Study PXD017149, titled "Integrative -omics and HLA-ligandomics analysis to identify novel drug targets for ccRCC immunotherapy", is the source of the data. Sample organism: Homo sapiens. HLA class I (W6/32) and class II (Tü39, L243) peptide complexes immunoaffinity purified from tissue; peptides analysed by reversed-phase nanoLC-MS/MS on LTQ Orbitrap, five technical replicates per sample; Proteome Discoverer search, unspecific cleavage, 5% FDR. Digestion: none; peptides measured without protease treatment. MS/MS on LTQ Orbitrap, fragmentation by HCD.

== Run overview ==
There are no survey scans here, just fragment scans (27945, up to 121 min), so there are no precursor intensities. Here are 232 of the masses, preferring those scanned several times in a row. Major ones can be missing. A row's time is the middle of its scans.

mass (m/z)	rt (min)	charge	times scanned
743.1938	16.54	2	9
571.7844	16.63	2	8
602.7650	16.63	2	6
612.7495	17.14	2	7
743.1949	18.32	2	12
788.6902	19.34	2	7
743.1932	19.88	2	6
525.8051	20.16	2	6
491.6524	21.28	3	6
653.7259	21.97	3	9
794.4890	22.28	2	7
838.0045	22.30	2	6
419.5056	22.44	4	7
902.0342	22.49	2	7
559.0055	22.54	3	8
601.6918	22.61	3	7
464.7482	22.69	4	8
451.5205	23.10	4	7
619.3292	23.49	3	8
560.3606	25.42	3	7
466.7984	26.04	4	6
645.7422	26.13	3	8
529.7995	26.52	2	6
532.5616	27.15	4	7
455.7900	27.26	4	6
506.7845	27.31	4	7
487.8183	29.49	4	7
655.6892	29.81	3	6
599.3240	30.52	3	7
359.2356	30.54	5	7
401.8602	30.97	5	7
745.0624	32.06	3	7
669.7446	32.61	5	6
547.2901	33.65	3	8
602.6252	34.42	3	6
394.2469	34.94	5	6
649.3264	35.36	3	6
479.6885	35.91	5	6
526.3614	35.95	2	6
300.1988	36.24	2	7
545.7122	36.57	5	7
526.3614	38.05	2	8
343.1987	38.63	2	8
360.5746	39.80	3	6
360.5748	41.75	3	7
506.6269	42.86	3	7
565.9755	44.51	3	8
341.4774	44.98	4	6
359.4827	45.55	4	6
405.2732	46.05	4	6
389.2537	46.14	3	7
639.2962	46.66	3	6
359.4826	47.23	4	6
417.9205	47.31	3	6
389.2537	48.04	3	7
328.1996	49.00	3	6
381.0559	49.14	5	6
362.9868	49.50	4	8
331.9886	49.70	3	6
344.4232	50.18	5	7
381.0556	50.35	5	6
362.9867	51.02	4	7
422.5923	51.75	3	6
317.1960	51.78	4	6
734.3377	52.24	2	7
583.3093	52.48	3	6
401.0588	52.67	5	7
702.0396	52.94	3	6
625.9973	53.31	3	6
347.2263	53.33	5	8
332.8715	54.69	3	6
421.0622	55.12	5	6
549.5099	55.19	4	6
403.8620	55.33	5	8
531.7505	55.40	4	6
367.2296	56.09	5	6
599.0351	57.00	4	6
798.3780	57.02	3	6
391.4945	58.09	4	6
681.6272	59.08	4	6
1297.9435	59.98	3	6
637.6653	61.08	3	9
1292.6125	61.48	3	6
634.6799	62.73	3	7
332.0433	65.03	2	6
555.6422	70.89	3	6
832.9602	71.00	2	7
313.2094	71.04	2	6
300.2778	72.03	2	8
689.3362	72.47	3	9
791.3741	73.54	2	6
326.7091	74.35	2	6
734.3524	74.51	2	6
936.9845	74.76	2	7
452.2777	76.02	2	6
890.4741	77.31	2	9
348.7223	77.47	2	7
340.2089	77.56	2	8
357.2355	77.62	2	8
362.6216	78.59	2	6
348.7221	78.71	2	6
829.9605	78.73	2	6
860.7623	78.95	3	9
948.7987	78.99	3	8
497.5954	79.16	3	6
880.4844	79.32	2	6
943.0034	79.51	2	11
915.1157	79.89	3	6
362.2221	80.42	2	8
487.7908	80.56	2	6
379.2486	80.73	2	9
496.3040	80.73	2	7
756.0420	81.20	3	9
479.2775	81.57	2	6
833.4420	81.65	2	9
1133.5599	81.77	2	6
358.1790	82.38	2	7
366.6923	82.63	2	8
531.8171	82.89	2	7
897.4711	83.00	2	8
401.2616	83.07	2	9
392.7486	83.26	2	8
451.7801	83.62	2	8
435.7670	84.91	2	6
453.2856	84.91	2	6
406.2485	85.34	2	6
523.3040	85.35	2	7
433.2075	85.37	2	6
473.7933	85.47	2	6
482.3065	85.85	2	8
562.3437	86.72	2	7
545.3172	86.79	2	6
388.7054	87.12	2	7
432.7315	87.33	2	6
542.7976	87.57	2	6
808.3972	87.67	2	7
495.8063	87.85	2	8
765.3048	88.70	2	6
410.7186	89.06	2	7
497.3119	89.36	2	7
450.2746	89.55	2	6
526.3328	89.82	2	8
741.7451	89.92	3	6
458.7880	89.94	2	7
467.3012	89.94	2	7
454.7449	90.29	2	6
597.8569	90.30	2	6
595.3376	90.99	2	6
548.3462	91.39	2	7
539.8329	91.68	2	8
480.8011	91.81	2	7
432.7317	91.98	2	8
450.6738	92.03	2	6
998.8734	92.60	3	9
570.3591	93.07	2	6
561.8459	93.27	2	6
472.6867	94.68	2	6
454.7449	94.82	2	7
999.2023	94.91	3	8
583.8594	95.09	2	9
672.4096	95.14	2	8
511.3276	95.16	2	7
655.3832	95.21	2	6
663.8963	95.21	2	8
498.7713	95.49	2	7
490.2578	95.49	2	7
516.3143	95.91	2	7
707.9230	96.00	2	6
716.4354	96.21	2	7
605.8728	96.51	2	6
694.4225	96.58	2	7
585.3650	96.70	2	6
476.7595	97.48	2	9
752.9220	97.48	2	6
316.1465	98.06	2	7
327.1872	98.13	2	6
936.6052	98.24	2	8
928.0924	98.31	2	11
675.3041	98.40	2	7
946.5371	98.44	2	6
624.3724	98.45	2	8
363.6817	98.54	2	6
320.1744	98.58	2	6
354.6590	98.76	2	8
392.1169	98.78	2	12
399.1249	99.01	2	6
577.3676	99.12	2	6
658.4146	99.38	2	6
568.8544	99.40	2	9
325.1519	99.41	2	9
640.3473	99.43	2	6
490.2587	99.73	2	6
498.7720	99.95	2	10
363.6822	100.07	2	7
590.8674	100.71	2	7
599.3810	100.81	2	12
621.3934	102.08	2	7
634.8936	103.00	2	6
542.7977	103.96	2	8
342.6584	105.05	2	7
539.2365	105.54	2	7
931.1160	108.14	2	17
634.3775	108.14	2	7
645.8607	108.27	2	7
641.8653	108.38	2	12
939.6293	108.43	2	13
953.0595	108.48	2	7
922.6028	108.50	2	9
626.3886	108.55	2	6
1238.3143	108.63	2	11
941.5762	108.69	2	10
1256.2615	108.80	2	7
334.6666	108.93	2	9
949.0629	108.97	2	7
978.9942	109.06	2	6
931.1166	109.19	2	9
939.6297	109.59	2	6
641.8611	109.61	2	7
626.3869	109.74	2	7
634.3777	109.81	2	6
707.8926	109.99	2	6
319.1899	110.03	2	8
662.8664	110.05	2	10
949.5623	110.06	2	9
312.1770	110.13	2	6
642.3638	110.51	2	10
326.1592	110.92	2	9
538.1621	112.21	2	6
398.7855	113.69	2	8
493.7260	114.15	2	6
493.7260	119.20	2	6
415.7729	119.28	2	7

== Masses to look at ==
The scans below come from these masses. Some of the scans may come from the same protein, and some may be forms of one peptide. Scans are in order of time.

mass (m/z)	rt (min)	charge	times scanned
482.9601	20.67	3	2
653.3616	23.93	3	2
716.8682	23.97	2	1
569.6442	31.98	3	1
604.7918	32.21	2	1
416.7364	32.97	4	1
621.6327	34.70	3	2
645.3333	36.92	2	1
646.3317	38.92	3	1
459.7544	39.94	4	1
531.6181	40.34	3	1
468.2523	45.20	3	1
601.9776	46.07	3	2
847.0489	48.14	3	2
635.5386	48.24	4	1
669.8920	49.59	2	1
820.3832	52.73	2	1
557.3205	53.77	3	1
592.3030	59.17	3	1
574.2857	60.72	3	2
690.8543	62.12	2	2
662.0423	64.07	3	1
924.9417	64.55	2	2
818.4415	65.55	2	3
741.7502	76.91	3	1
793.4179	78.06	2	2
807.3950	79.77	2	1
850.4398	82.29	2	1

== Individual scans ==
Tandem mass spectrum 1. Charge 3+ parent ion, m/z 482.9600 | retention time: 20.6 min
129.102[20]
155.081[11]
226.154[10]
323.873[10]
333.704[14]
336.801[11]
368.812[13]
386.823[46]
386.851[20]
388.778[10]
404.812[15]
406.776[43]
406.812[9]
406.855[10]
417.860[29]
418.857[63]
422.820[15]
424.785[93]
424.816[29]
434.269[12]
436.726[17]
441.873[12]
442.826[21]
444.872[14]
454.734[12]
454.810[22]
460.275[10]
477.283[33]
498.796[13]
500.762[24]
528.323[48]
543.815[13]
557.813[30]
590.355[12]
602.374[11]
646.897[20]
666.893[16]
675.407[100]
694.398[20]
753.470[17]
Candidate: PGLARQAPKPRKQ (confidence 0.90)
Protein: Dermcidin (DCD, P81605), a common contaminant
Fragment assignments:
ion	m/z
y4	528.323
y6	753.470
y10^2	590.355
y11^2	646.897
y12^2	675.407
b2	155.081
b7	694.398
b9^2	460.275
y12-17^2	666.893
prec-17^3	477.283

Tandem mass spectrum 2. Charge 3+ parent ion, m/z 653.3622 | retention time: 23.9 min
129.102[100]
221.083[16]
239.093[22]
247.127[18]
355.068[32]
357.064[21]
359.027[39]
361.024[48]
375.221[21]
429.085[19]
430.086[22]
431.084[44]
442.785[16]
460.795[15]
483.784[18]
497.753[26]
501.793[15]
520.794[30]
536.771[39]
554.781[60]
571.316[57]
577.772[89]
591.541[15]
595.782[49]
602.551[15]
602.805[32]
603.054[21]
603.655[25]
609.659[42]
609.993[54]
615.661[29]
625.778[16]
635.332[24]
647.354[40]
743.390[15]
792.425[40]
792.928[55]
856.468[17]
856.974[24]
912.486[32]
Candidate: LRQKAEADKNDKSVKDL (confidence 0.90)
Protein: Heat shock protein HSP 90-alpha (HSP90AA1, P07900)
Fragment assignments:
ion	m/z
y2	247.127
y3	375.221
y16^3	615.661
b8	912.486
b9^2	520.794
b11^2	635.332
b14^2	792.425
b15^2	856.468
prec-18^3	647.354
b14^2+i	792.928
b15^2+i	856.974

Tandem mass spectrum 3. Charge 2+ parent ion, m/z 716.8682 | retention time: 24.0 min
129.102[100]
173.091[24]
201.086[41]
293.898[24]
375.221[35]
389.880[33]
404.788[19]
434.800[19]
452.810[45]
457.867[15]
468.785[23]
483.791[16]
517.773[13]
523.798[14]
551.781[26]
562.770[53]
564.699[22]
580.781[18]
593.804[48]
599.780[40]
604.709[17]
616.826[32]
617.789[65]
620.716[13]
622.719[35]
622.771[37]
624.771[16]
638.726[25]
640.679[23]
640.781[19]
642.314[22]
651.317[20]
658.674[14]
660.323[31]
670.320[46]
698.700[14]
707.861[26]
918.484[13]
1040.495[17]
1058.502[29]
Candidate: AEADKNDKSVKDL (confidence 0.99)
Protein: Heat shock protein HSP 90-alpha (HSP90AA1, P07900)
Fragment assignments:
ion	m/z
y3	375.221
y8	918.484
y9^2	523.798
y11^2	616.826
b2	201.086
b10	1058.502
b11^2	593.804
b12^2	651.317
b10-18	1040.495
b12-18^2	642.314
a2	173.091
prec-18^2	707.861

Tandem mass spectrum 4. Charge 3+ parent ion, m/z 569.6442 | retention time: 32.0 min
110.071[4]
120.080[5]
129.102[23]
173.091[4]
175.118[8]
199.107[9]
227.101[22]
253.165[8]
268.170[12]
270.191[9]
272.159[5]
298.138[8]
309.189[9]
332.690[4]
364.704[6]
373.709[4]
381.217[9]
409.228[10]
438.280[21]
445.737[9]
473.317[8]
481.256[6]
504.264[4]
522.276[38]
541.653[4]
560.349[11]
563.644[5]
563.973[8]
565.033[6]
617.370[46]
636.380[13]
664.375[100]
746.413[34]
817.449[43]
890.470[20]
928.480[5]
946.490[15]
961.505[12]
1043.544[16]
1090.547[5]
Candidate: LRPAPEPEAEGSAVKR (confidence 0.99)
Protein: Myocyte-specific enhancer factor 2D (MEF2D, Q14814)
Fragment assignments:
ion	m/z
y1	175.118
y4	473.317
y5	560.349
y6	617.370
y6^2	309.189
y7	746.413
y7^2	373.709
y8	817.449
y8^2	409.228
y9	946.490
y10	1043.544
y10^2	522.276
b2	270.191
b4	438.280
b5^2	268.170
b6	664.375
b6^2	332.690
b7^2	381.217
b8	890.470
b8^2	445.737
b9	961.505
b9^2	481.256
b10	1090.547
y7-18^2	364.704
y9-18	928.480
b2-17	253.165
a6	636.380
prec-18^3	563.644
int PE-28	199.107
int PE	227.101
int APE	298.138
prec-18^3+i	563.973

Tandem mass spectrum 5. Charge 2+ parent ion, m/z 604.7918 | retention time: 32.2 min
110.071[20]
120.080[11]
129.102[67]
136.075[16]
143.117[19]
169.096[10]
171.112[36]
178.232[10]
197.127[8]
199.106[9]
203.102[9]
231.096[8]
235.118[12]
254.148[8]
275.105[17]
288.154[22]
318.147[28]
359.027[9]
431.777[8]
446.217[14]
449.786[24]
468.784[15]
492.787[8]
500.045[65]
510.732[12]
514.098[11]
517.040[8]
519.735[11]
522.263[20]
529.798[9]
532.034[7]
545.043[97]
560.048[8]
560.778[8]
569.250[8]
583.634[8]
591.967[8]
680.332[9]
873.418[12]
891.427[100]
Candidate: AVM(+15.99)PNGTPHPTA (confidence 0.90)
Protein: KH domain-containing RNA-binding protein QKI (QKI, Q96PU8)
Fragment assignments:
ion	m/z
y3	288.154
y5	522.263
y7	680.332
y9	891.427
y9^2	446.217
y10^2	519.735
b2	171.112
b3	318.147
y9-18	873.418
y10-18^2	510.732
b3-64	254.148
a2	143.117
imm H	110.071

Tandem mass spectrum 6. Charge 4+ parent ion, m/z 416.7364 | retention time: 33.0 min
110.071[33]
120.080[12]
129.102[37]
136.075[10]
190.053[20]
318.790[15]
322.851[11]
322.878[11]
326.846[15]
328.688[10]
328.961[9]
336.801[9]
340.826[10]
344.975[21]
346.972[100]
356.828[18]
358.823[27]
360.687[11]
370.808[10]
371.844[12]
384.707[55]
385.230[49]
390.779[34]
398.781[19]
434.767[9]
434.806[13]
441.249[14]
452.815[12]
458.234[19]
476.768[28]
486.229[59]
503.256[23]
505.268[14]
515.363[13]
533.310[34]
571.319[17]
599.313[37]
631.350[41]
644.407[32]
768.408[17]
Candidate: EREAILAIHKEAQR (confidence 0.99)
Protein: Alpha-actinin-4 (ACTN4, O43707)
Fragment assignments:
ion	m/z
y4	503.256
y5	631.350
y6	768.408
y6^2	384.707
y7^2	441.249
y8^2	476.768
y9^2	533.310
b4	486.229
b5	599.313
a4	458.234
a5	571.319
imm H	110.071

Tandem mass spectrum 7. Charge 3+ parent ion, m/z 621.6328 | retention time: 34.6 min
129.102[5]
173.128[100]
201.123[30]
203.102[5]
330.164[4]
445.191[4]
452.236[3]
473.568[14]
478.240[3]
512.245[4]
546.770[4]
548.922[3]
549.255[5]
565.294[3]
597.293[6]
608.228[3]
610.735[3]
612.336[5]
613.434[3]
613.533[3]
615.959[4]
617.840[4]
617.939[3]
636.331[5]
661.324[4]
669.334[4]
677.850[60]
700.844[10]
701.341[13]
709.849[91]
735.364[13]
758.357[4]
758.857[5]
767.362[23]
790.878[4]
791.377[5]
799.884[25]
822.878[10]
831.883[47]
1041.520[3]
Candidate: SLEDPQTHSNRIYRM(+15.99) (confidence 0.99)
Protein: Heat shock protein HSP 90-beta (HSP90AB1, P08238)
Fragment assignments:
ion	m/z
y7^2	478.240
y8^2	546.770
y9^2	597.293
y10^2	661.324
y11^2	709.849
y12^2	767.362
y13^2	831.883
b2	201.123
b3	330.164
b4	445.191
y9-64^2	565.294
y11-64^2	677.850
y11-18^2	700.844
y11-17^2	701.341
y12-64^2	735.364
y12-18^2	758.357
y13-64^2	799.884
y13-18^2	822.878
a2	173.128
prec-17^3	615.959
y12-18^2+i	758.857

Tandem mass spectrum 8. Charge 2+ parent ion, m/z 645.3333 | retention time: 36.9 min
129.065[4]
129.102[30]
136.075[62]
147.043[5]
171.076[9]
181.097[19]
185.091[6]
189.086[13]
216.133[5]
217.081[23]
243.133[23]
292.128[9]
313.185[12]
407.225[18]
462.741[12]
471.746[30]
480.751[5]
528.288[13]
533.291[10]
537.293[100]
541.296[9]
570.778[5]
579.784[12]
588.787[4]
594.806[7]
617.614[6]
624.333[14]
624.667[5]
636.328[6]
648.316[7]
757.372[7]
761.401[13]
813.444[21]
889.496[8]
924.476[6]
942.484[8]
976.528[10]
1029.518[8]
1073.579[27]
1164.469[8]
Candidate: TDPSKLDSGKEL (confidence 0.99)
Protein: Heat shock protein HSP 90-beta (HSP90AB1, P08238) (or a close relative)
Fragment assignments:
ion	m/z
y5	533.291
y6	648.316
y7	761.401
y8	889.496
y9	976.528
y10	1073.579
y10^2	537.293
y11^2	594.806
b2	217.081
b7	757.372
b10	1029.518
b11^2	579.784
y2-18	243.133
y10-18^2	528.288
b6-18	624.333
b11-18^2	570.778
a2	189.086
prec-18^2	636.328
int PS	185.091
int SK	216.133
int PSK	313.185
int PSKLD	541.296

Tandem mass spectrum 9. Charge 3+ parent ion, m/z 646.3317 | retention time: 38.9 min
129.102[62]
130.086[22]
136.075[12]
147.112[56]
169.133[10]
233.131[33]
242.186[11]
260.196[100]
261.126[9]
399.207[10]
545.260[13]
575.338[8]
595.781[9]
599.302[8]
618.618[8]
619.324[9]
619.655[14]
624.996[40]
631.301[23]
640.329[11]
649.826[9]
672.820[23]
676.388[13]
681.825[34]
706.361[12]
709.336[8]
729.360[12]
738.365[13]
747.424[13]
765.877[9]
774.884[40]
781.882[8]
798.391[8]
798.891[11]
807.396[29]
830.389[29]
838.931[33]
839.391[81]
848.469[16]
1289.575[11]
Candidate: M(+15.99)LKHRDYETATLSDIK (confidence 0.99)
Protein: Alpha-actinin-4 (ACTN4, O43707)
Fragment assignments:
ion	m/z
y1	147.112
y2	260.196
y5	575.338
y6	676.388
y7	747.424
y8	848.469
y12^2	706.361
y13^2	774.884
y14^2	838.931
b2	261.126
b6^2	399.207
b8^2	545.260
b9^2	595.781
b10^2	631.301
b11^2	681.825
b12^2	738.365
b13^2	781.882
b14^2	839.391
y1-18	129.102
y1-17	130.086
y2-18	242.186
y13-18^2	765.877
b11-18^2	672.820
b12-18^2	729.360
b14-18^2	830.389
a2	233.131
prec-64^3	624.996
prec-18^3	640.329
imm Y	136.075

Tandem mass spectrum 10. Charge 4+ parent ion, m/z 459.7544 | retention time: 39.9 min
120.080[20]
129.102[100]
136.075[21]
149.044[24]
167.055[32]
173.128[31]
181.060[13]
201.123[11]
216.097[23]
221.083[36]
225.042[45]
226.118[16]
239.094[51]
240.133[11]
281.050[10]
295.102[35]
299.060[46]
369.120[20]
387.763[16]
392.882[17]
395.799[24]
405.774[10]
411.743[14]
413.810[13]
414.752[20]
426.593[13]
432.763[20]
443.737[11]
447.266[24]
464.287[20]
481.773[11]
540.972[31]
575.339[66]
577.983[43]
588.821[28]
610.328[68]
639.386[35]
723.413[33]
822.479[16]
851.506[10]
Candidate: SQDDIKGIQKLYGKRS (confidence 0.99)
Protein: Matrilysin (MMP7, P09237)
Fragment assignments:
ion	m/z
y4	447.266
y5	610.328
y6	723.413
y7	851.506
y10^2	575.339
y11^2	639.386
y11^3	426.593
y12^3	464.287
y14^3	540.972
b2	216.097
y8-17^2	481.773
imm Y	136.075

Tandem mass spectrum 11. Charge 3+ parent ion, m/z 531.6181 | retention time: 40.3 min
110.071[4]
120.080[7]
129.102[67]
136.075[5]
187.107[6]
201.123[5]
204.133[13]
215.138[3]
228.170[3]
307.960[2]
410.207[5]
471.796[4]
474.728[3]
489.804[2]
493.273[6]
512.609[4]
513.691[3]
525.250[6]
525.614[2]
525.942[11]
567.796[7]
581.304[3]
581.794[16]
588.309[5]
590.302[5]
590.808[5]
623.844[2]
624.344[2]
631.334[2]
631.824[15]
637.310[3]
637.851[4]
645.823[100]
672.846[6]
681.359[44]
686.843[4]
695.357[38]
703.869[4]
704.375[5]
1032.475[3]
Candidate: DLYRRDETIQVKG (confidence 0.99)
Protein: Platelet-derived growth factor D (PDGFD, Q9GZP0)
Fragment assignments:
ion	m/z
y2	204.133
y12^3	493.273
b5	704.375
b6^2	410.207
b7^2	474.728
b8^2	525.250
b9^2	581.794
b10^2	645.823
b11^2	695.357
y2-17	187.107
b8-17	1032.475
b10-17^2	637.310
b11-17^2	686.843
a2	201.123
prec-18^3	525.614
prec-17^3	525.942
int TI	215.138
int VK	228.170
imm Y	136.075

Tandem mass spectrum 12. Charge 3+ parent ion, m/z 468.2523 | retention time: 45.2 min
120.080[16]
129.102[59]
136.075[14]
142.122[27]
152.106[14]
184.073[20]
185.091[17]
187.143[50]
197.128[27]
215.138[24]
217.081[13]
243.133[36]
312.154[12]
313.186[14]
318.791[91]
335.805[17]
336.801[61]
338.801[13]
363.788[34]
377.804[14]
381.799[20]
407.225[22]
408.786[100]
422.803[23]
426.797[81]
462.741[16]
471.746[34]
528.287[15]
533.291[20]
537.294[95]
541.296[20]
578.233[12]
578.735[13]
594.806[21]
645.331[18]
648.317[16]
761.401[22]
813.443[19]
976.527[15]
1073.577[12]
Against scan 8, the neutral mass is about 113.08 Da heavier. Recurring here: that scan's y5, y6, y7, y9, y10, y10^2 and y11^2.
Candidate: LTDPSKLDSGKEL (confidence 0.99)
Protein: Heat shock protein HSP 90-beta (HSP90AB1, P08238) (or a close relative)
Fragment assignments:
ion	m/z
y5	533.291
y6	648.317
y7	761.401
y9	976.527
y10	1073.577
y10^2	537.294
y11^2	594.806
y12^2	645.331
b2	215.138
y2-18	243.133
y10-18^2	528.287
b2-18	197.128
b3-18	312.154
a2	187.143
int PSK	313.186
int PSKLD	541.296

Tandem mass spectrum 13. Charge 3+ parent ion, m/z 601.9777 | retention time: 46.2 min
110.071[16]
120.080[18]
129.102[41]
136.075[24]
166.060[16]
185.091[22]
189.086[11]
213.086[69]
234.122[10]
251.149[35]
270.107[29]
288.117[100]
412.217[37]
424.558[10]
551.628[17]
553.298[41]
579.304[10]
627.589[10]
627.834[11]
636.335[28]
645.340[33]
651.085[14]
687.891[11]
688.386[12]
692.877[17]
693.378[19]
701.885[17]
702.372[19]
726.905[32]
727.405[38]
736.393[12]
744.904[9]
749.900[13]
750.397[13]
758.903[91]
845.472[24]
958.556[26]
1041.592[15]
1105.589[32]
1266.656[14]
Candidate: IHSTRIHIM(+15.99)PSLNPDG (confidence 0.90)
Protein: Carboxypeptidase E (CPE, P16870)
Fragment assignments:
ion	m/z
y3	288.117
b2	251.149
b7	845.472
b8	958.556
b9	1105.589
b9^2	553.298
b11^2	645.340
b12^2	701.885
b13^2	758.903
y3-18	270.107
b9-64	1041.592
b11-18^2	636.335
b12-18^2	692.877
b13-18^2	749.900
int PS	185.091
int ST	189.086
int PD	213.086
int PSLN	412.217
imm H	110.071
b12-18^2+i	693.378
b13-18^2+i	750.397

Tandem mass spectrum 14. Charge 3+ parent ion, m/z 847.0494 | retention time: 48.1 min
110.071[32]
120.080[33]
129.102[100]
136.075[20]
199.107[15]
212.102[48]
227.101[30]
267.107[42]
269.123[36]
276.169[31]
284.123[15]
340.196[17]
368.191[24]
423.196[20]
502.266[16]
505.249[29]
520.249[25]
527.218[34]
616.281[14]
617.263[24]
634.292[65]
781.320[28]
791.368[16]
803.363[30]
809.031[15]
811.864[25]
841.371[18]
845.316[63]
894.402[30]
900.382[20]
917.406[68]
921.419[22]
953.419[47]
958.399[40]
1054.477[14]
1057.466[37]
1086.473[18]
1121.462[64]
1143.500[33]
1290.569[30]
Candidate: NPGVHEPGEPEFKYIGNM(+15.99)HGNEA (confidence 0.99)
Protein: Carboxypeptidase E (CPE, P16870)
Fragment assignments:
ion	m/z
y5	527.218
y8	845.316
y9	958.399
y10	1121.462
y14^2	811.864
y17^2	953.419
y19^2	1086.473
y22^3	809.031
b2	212.102
b3	269.123
b4	368.191
b5	505.249
b6	634.292
b9	917.406
b11	1143.500
b12	1290.569
b14^2	791.368
y8-64	781.320
y9-64	894.402
y10-64	1057.466
y17-64^2	921.419
y19-64^2	1054.477
b6-18	616.281
b6-17	617.263
b9-17	900.382
a4	340.196
prec-17^3	841.371
int EP-28	199.107
int EP	227.101
int HE	267.107
int FK	276.169
int EPG	284.123
int GVHE	423.196
int PEFK	502.266
int PGVHE	520.249
imm H	110.071
imm F	120.080
imm Y	136.075

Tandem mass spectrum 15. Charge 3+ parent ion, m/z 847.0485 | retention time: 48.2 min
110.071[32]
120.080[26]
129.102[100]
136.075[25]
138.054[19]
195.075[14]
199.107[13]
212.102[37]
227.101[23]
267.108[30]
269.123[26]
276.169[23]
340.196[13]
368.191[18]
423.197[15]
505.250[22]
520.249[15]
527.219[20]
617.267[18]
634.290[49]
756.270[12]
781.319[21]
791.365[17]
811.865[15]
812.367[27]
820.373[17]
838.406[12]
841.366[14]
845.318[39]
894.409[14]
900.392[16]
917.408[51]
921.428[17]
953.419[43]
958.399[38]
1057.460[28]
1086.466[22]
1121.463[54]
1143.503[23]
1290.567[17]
The same precursor as scan 14 and at about the same time. Recurring here: that scan's b14^2, y5, y8, y9, y10, y14^2, y17^2 and y19^2.
Candidate: NPGVHEPGEPEFKYIGNM(+15.99)HGNEA (confidence 0.99)
Protein: Carboxypeptidase E (CPE, P16870)
Fragment assignments:
ion	m/z
y5	527.219
y8	845.318
y9	958.399
y10	1121.463
y14^2	811.865
y17^2	953.419
y19^2	1086.466
b2	212.102
b3	269.123
b4	368.191
b5	505.250
b6	634.290
b9	917.408
b11	1143.503
b12	1290.567
b14^2	791.365
y8-64	781.319
y10-64	1057.460
y17-64^2	921.428
b2-17	195.075
b6-17	617.267
a4	340.196
prec-17^3	841.366
int EP-28	199.107
int EP	227.101
int HE	267.108
int FK	276.169
int GVHE	423.197
int PGVHE	520.249
imm H	110.071
imm F	120.080
imm Y	136.075
y14^2+i	812.367

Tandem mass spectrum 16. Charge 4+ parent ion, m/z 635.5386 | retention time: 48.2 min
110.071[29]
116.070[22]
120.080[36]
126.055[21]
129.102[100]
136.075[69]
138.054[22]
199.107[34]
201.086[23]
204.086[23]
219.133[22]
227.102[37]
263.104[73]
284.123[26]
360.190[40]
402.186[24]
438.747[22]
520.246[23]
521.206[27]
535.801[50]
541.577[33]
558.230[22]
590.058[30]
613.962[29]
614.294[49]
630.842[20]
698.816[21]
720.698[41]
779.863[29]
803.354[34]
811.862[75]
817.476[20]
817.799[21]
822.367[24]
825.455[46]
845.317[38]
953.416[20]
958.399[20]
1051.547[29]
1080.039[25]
The same neutral mass as scan 14, at another charge and at about the same time. The peaks in common include that scan's y8, y9, y14^2 and y17^2.
Candidate: NPGVHEPGEPEFKYIGNM(+15.99)HGNEA (confidence 0.60)
Protein: Carboxypeptidase E (CPE, P16870), if the peptide is right
Fragment assignments:
ion	m/z
y8	845.317
y9	958.399
y12^2	698.816
y14^2	811.862
y14^3	541.577
y17^2	953.416
y2-18	201.086
y14-64^2	779.863
y14-17^2	803.354
int EPG	284.123
int PGVHE	520.246
imm H	110.071
imm F	120.080
imm Y	136.075

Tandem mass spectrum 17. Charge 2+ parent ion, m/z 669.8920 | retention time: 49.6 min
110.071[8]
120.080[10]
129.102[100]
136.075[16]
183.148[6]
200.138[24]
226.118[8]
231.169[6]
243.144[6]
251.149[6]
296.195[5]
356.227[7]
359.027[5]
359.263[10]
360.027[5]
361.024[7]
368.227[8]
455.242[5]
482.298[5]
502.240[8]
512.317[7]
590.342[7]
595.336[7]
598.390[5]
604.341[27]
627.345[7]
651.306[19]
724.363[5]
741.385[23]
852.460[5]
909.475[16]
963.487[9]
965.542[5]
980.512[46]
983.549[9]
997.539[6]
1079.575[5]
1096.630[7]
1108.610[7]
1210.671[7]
Candidate: KNIGVDNPAAKVL (confidence 0.99)
Protein: T-complex protein 1 subunit beta (CCT2, P78371)
Fragment assignments:
ion	m/z
y2	231.169
y3	359.263
y6	598.390
y10	983.549
y11	1096.630
y12	1210.671
b2	243.144
b3	356.227
b5	512.317
b6	627.345
b7	741.385
b9	909.475
b9^2	455.242
b10	980.512
b11	1108.610
b12^2	604.341
y10-18	965.542
b2-17	226.118
b7-17	724.363
b10-17	963.487
b12-18^2	595.336
int AK	200.138
int PAAK	368.227

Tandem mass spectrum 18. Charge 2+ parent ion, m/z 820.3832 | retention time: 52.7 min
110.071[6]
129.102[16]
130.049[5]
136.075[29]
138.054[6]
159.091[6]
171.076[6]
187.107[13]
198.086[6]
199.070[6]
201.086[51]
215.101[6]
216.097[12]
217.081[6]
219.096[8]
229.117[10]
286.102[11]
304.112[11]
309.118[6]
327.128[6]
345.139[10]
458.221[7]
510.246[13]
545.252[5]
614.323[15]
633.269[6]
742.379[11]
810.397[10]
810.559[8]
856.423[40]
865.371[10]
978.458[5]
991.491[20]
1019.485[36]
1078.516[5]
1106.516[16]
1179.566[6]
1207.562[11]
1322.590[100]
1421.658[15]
Candidate: (+42.01)-SSQIRQNYSTDVEA (confidence 0.99)
Protein: Ferritin light chain (FTL, P02792)
Fragment assignments:
ion	m/z
y2	219.096
b1	130.049
b2	217.081
b3	345.139
b4	458.221
b5	614.323
b6	742.379
b7	856.423
b8	1019.485
b8^2	510.246
b9	1106.516
b10	1207.562
b11	1322.590
b12	1421.658
y2-18	201.086
b2-18	199.070
b3-18	327.128
b9-17^2	545.252
a8	991.491
a9	1078.516
a10	1179.566
int DV-28	187.107
int SQ-18	198.086
int DV	215.101
int SQ	216.097
int VE	229.117
int STD-18	286.102
int STD	304.112
imm Y	136.075

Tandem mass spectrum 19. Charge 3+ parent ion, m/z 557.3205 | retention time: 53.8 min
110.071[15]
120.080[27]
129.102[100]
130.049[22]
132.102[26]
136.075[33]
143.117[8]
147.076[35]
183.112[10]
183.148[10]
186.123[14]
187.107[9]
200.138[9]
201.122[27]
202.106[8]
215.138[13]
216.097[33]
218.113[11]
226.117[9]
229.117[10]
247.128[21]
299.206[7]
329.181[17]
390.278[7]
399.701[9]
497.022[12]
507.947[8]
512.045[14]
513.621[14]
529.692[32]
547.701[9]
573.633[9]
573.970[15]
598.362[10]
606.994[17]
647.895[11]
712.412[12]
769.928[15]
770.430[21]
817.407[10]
Candidate: KAVGGLGKLGKDAVEDL (confidence 0.90)
Protein: Dermcidin (DCD, P81605), a common contaminant
Fragment assignments:
ion	m/z
y1	132.102
y2	247.128
b2	200.138
b3	299.206
b13^2	598.362
b14^2	647.895
b15^2	712.412
b16^2	769.928
y2-18	229.117
b2-17	183.112
b16^2+i	770.430

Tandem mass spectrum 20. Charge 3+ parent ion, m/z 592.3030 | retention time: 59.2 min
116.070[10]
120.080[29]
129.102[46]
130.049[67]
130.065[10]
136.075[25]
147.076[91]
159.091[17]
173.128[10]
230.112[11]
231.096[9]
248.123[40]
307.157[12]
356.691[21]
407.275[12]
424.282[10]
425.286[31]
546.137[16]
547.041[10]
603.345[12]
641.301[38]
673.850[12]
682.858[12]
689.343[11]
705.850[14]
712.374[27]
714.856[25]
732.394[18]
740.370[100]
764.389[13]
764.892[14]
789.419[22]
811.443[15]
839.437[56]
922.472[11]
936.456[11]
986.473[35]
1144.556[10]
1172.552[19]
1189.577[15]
Candidate: SSRFYVVM(+15.99)WKQVTQ (confidence 0.99)
Protein: Thrombospondin-1 (THBS1, P07996) (or a close relative)
Fragment assignments:
ion	m/z
y1	147.076
y2	248.123
y5	603.345
y6	789.419
y7	936.456
b5	641.301
b6	740.370
b7	839.437
b8	986.473
b9	1172.552
b11^2	714.856
b12^2	764.389
y1-17	130.049
y2-18	230.112
y2-17	231.096
b8-64	922.472
b11-18^2	705.850
a6	712.374
a7	811.443
a9	1144.556
imm F	120.080
imm Y	136.075
imm W	159.091
b12^2+i	764.892

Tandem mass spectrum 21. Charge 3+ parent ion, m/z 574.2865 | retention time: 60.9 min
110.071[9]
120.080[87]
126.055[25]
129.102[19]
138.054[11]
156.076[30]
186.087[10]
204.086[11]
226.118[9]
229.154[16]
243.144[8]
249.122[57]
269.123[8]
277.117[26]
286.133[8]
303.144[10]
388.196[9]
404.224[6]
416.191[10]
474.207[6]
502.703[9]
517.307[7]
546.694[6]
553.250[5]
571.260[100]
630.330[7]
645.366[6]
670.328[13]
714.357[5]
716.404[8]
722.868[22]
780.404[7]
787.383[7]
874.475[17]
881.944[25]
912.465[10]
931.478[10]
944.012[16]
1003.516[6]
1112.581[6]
Candidate: FEGQFSINKVPGNFH (confidence 0.99)
Protein: Endoplasmic reticulum-Golgi intermediate compartment protein 1 (ERGIC1, Q969X5)
Fragment assignments:
ion	m/z
y1	156.076
y2	303.144
y4	474.207
y5	571.260
y5^2	286.133
y6	670.328
y8	912.465
y10	1112.581
y11^2	630.330
y13^2	722.868
y14^2	787.383
b2	277.117
y13-17^2	714.357
a2	249.122
int GQ	186.087
int NK	243.144
int PGN	269.123
int PGNF	416.191
imm H	110.071
imm F	120.080

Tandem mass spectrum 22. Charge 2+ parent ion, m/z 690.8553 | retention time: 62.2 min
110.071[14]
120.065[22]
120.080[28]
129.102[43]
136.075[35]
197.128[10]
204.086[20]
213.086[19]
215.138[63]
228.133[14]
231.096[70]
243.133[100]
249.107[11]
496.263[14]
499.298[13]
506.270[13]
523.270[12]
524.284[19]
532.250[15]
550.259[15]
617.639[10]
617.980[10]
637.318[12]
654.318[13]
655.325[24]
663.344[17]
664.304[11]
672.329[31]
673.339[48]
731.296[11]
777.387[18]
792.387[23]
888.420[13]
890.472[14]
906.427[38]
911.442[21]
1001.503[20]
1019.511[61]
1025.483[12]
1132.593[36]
Candidate: LEINPDHSIIET (confidence 0.99)
Protein: Heat shock protein HSP 90-alpha (HSP90AA1, P07900)
Fragment assignments:
ion	m/z
y1	120.065
y2	249.107
y8	911.442
y9	1025.483
b2	243.133
b8	906.427
b9	1019.511
b10	1132.593
y2-18	231.096
b8-18	888.420
b9-18	1001.503
a2	215.138
int PD	213.086
int IN	228.133
int PDHSI	550.259
int PDHSII	663.344
imm H	110.071

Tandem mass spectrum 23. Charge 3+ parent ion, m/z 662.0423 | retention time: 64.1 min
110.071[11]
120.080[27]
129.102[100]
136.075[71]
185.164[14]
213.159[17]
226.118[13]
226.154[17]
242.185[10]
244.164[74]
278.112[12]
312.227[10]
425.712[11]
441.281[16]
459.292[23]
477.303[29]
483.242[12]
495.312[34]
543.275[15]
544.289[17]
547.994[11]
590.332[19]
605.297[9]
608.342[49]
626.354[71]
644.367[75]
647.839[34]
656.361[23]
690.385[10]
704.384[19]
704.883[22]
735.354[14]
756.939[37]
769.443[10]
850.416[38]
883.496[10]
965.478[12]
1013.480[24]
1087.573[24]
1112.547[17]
Candidate: DDLKAIIKPQYVDQIPK (confidence 0.90)
Protein: ATP-binding cassette sub-family E member 1 (ABCE1, P61221)
Fragment assignments:
ion	m/z
y2	244.164
y9	1087.573
y9^2	544.289
y10^2	608.342
y13^2	756.939
b5	543.275
b6	656.361
b7	769.443
y1-18	129.102
y2-18	226.154
imm Y	136.075

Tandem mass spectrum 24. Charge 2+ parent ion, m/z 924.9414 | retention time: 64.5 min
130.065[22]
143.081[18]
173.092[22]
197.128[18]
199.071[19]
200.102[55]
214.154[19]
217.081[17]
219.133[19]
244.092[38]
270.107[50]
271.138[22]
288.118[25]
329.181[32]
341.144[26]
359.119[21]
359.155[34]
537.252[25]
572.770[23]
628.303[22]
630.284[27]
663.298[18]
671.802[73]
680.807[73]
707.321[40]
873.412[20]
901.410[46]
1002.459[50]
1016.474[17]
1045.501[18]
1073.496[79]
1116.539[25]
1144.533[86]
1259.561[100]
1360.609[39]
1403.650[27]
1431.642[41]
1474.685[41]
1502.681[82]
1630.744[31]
Candidate: NEDLRSWTAADTAAQIS (confidence 0.99)
Protein: HLA class I histocompatibility antigen, alpha chain G (HLA-G, P17693)
Fragment assignments:
ion	m/z
y2	219.133
b2	244.092
b3	359.119
b5	628.303
b7	901.410
b8	1002.459
b9	1073.496
b9^2	537.252
b10	1144.533
b10^2	572.770
b11	1259.561
b11^2	630.284
b12	1360.609
b12^2	680.807
b13	1431.642
b14	1502.681
b15	1630.744
y3-18	329.181
b12-18^2	671.802
b13-18^2	707.321
a7	873.412
a9	1045.501
a10	1116.539
a13	1403.650
a14	1474.685
int AA	143.081
int TA	173.092
int DT-18	199.071
int AQ	200.102
int DT	217.081
int ADT-18	270.107
int AAQ	271.138
int ADT	288.118
int TAAD	359.155

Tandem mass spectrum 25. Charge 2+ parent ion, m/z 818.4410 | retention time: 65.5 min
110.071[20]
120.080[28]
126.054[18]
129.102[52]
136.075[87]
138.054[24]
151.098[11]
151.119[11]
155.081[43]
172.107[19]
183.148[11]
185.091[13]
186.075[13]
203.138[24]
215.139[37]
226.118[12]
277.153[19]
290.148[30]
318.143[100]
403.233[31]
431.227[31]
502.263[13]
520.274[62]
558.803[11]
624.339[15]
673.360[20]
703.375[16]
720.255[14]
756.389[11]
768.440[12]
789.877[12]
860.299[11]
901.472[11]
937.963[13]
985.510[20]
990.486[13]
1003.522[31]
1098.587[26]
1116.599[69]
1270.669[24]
Candidate: IPGNYKLTASAPGYLA (confidence 0.90)
Protein: Carboxypeptidase E (CPE, P16870)
Fragment assignments:
ion	m/z
y2	203.138
y5	520.274
b6	673.360
b11	1116.599
b11^2	558.803
b13	1270.669
b7-18	768.440
b11-18	1098.587
a2	183.148
int APG	226.118
int PGY	318.143
int PGYL	431.227
imm Y	136.075

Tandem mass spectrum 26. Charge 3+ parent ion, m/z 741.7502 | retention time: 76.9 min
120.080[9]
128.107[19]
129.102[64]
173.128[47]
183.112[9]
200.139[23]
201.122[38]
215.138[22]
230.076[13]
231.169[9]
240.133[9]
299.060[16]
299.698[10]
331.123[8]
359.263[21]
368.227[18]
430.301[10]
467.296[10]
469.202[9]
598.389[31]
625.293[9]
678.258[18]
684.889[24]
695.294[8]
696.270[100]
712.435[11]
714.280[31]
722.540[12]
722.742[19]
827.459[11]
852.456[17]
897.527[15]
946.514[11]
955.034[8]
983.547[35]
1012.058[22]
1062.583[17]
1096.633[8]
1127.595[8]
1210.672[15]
Relative to scan 17, the neutral mass is about 884.46 Da heavier. Shared peaks include scan 17's y2, y3, y6, y10, y11 and y12. Moved by the same mass: scan 17's b2 to 1127.595 (b11 here).
Candidate: VTNDGATILKNIGVDNPAAKVL (confidence 0.99)
Protein: T-complex protein 1 subunit beta (CCT2, P78371)
Fragment assignments:
ion	m/z
y2	231.169
y3	359.263
y4	430.301
y6	598.389
y6^2	299.698
y7	712.435
y8	827.459
y10	983.547
y11	1096.633
y12	1210.672
y18^2	897.527
y19^2	955.034
y20^2	1012.058
y21^2	1062.583
b2	201.122
b11	1127.595
b2-18	183.112
b5-18	469.202
a2	173.128
int AK	200.139
int TI	215.138
int ND	230.076
int PAA	240.133
int TND	331.123
int PAAK	368.227
int PAAKV	467.296

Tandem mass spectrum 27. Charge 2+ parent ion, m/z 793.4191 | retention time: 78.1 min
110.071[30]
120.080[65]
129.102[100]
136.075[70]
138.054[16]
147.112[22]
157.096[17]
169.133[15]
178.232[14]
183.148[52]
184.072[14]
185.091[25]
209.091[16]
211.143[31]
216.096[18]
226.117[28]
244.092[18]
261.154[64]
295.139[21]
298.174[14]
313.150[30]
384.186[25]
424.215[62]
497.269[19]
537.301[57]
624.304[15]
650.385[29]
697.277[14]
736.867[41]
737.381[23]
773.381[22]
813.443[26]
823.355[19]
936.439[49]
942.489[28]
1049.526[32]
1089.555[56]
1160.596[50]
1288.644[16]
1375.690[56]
Candidate: LPSQAFEYILYNK (confidence 0.99)
Protein: Pro-cathepsin H (CTSH, P09668)
Fragment assignments:
ion	m/z
y1	147.112
y2	261.154
y3	424.215
y4	537.301
y5	650.385
y6	813.443
y7	942.489
y8	1089.555
y9	1160.596
y10	1288.644
y11	1375.690
y12^2	736.867
b2	211.143
b3	298.174
b5	497.269
b7	773.381
b8	936.439
b9	1049.526
y1-18	129.102
a2	183.148
int PS-28	157.096
int PS	185.091
int SQ	216.096
int PSQ-18	295.139
int PSQ	313.150
int PSQA	384.186
imm F	120.080
imm Y	136.075

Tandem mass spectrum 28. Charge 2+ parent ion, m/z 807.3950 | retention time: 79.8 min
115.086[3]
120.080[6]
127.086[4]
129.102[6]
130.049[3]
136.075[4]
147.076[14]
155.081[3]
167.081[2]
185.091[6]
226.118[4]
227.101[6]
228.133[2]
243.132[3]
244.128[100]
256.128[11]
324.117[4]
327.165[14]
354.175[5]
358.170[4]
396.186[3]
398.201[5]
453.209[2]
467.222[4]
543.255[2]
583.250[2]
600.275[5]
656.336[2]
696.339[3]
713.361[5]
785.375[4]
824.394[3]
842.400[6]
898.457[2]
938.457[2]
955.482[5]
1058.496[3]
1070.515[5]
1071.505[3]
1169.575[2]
Candidate: GPPSNFLEIDVSNPQ (confidence 0.99)
Protein: Sorting nexin-3 (SNX3, O60493)
Fragment assignments:
ion	m/z
y1	147.076
y2	244.128
y3	358.170
b2	155.081
b5	453.209
b6	600.275
b7	713.361
b8	842.400
b9	955.482
b10	1070.515
b11	1169.575
y1-17	130.049
y2-18	226.118
y2-17	227.101
b6-17	583.250
b7-17	696.339
b8-18	824.394
b9-17	938.457
a2	127.086
int PS-18	167.081
int PS	185.091
int LE	243.132
int PPSN	396.186
int VSNP	398.201
int PPSNF	543.255
int PPSNFL	656.336
imm F	120.080

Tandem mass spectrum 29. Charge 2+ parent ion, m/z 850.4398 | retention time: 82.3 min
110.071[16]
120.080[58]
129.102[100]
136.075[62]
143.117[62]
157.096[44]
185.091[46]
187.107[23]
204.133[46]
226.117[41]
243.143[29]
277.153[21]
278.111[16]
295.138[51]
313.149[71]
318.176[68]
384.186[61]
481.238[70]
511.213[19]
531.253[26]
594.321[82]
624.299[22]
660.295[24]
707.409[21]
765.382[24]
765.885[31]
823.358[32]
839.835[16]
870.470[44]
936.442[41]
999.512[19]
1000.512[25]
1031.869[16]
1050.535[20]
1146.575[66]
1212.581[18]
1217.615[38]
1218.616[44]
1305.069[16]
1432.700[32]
Candidate: GLPSQAFEYILYNKG (confidence 0.99)
Protein: Pro-cathepsin H (CTSH, P09668)
Fragment assignments:
ion	m/z
y2	204.133
y3	318.176
y4	481.238
y5	594.321
y6	707.409
y7	870.470
y8	999.512
y9	1146.575
y10	1217.615
y12	1432.700
y13^2	765.382
y2-17	187.107
a2	143.117
int PS-28	157.096
int PS	185.091
int NK	243.143
int YI	277.153
int YN	278.111
int PSQ-18	295.138
int PSQ	313.149
int PSQA	384.186
int AFEY	511.213
int PSQAF	531.253
int PSQAFE	660.295
imm F	120.080
imm Y	136.075
y13^2+i	765.885
y10+i	1218.616

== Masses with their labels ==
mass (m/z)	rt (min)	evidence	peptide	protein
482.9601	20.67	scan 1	PGLARQAPKPRKQ	DCD, a contaminant
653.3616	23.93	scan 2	LRQKAEADKNDKSVKDL	HSP90AA1
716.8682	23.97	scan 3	AEADKNDKSVKDL	HSP90AA1
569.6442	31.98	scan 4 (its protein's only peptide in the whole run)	LRPAPEPEAEGSAVKR	MEF2D (rests on one peptide)
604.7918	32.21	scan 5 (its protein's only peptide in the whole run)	AVM(+15.99)PNGTPHPTA	QKI (rests on one peptide)
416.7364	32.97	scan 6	EREAILAIHKEAQR	ACTN4
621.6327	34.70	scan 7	SLEDPQTHSNRIYRM(+15.99)	HSP90AB1
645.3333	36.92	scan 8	TDPSKLDSGKEL	HSP90AB1 (or a close relative)
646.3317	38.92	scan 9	M(+15.99)LKHRDYETATLSDIK	ACTN4
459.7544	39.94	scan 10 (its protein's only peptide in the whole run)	SQDDIKGIQKLYGKRS	MMP7 (rests on one peptide)
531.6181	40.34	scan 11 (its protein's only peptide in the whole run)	DLYRRDETIQVKG	PDGFD (rests on one peptide)
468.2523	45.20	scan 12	LTDPSKLDSGKEL	HSP90AB1 (or a close relative)
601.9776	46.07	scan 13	IHSTRIHIM(+15.99)PSLNPDG	CPE
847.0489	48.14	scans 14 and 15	NPGVHEPGEPEFKYIGNM(+15.99)HGNEA	CPE
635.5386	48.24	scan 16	NPGVHEPGEPEFKYIGNM(+15.99)HGNEA (uncertain)	CPE, if the peptide is right
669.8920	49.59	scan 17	KNIGVDNPAAKVL	CCT2
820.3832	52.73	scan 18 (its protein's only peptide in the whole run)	(+42.01)-SSQIRQNYSTDVEA	FTL (rests on one peptide)
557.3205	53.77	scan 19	KAVGGLGKLGKDAVEDL	DCD, a contaminant
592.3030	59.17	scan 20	SSRFYVVM(+15.99)WKQVTQ	THBS1 (or a close relative)
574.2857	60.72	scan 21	FEGQFSINKVPGNFH	ERGIC1
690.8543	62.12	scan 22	LEINPDHSIIET	HSP90AA1
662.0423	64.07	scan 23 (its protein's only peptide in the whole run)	DDLKAIIKPQYVDQIPK	ABCE1 (rests on one peptide)
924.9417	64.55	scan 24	NEDLRSWTAADTAAQIS	HLA-G
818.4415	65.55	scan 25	IPGNYKLTASAPGYLA	CPE
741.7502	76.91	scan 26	VTNDGATILKNIGVDNPAAKVL	CCT2
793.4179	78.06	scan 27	LPSQAFEYILYNK	CTSH
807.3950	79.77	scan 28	GPPSNFLEIDVSNPQ	SNX3
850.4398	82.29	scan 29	GLPSQAFEYILYNKG	CTSH

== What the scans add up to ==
- Scans 1 and 19: 2 peptides of Dermcidin (DCD, P81605), a common contaminant. These scans cover residues 49-61 and 75-91 of its 110 residues.
- Scans 2, 3 and 22: 3 peptides of Heat shock protein HSP 90-alpha (HSP90AA1, P07900). These scans cover residues 634-662 of its 732 residues.
- Scans 6 and 9: 2 peptides of Alpha-actinin-4 (ACTN4, O43707). These scans cover residues 435-450 and 583-596 of its 911 residues.
- Scans 7, 8 and 12: 3 peptides of Heat shock protein HSP 90-beta (HSP90AB1, P08238). These scans cover residues 59-71 and 669-683 of its 724 residues. 2 of the peptides could also come from a close relative.
- Scans 13, 14, 15 and 25: 3 peptides of Carboxypeptidase E (CPE, P16870). These scans cover residues 96-118, 146-161 and 415-430 of its 476 residues. Scan 16 may belong here too.
- Scans 17 and 26: 2 peptides of T-complex protein 1 subunit beta (CCT2, P78371). These scans cover residues 63-84 of its 535 residues.
- Scans 27 and 29: 2 peptides of Pro-cathepsin H (CTSH, P09668). These scans cover residues 184-198 of its 335 residues.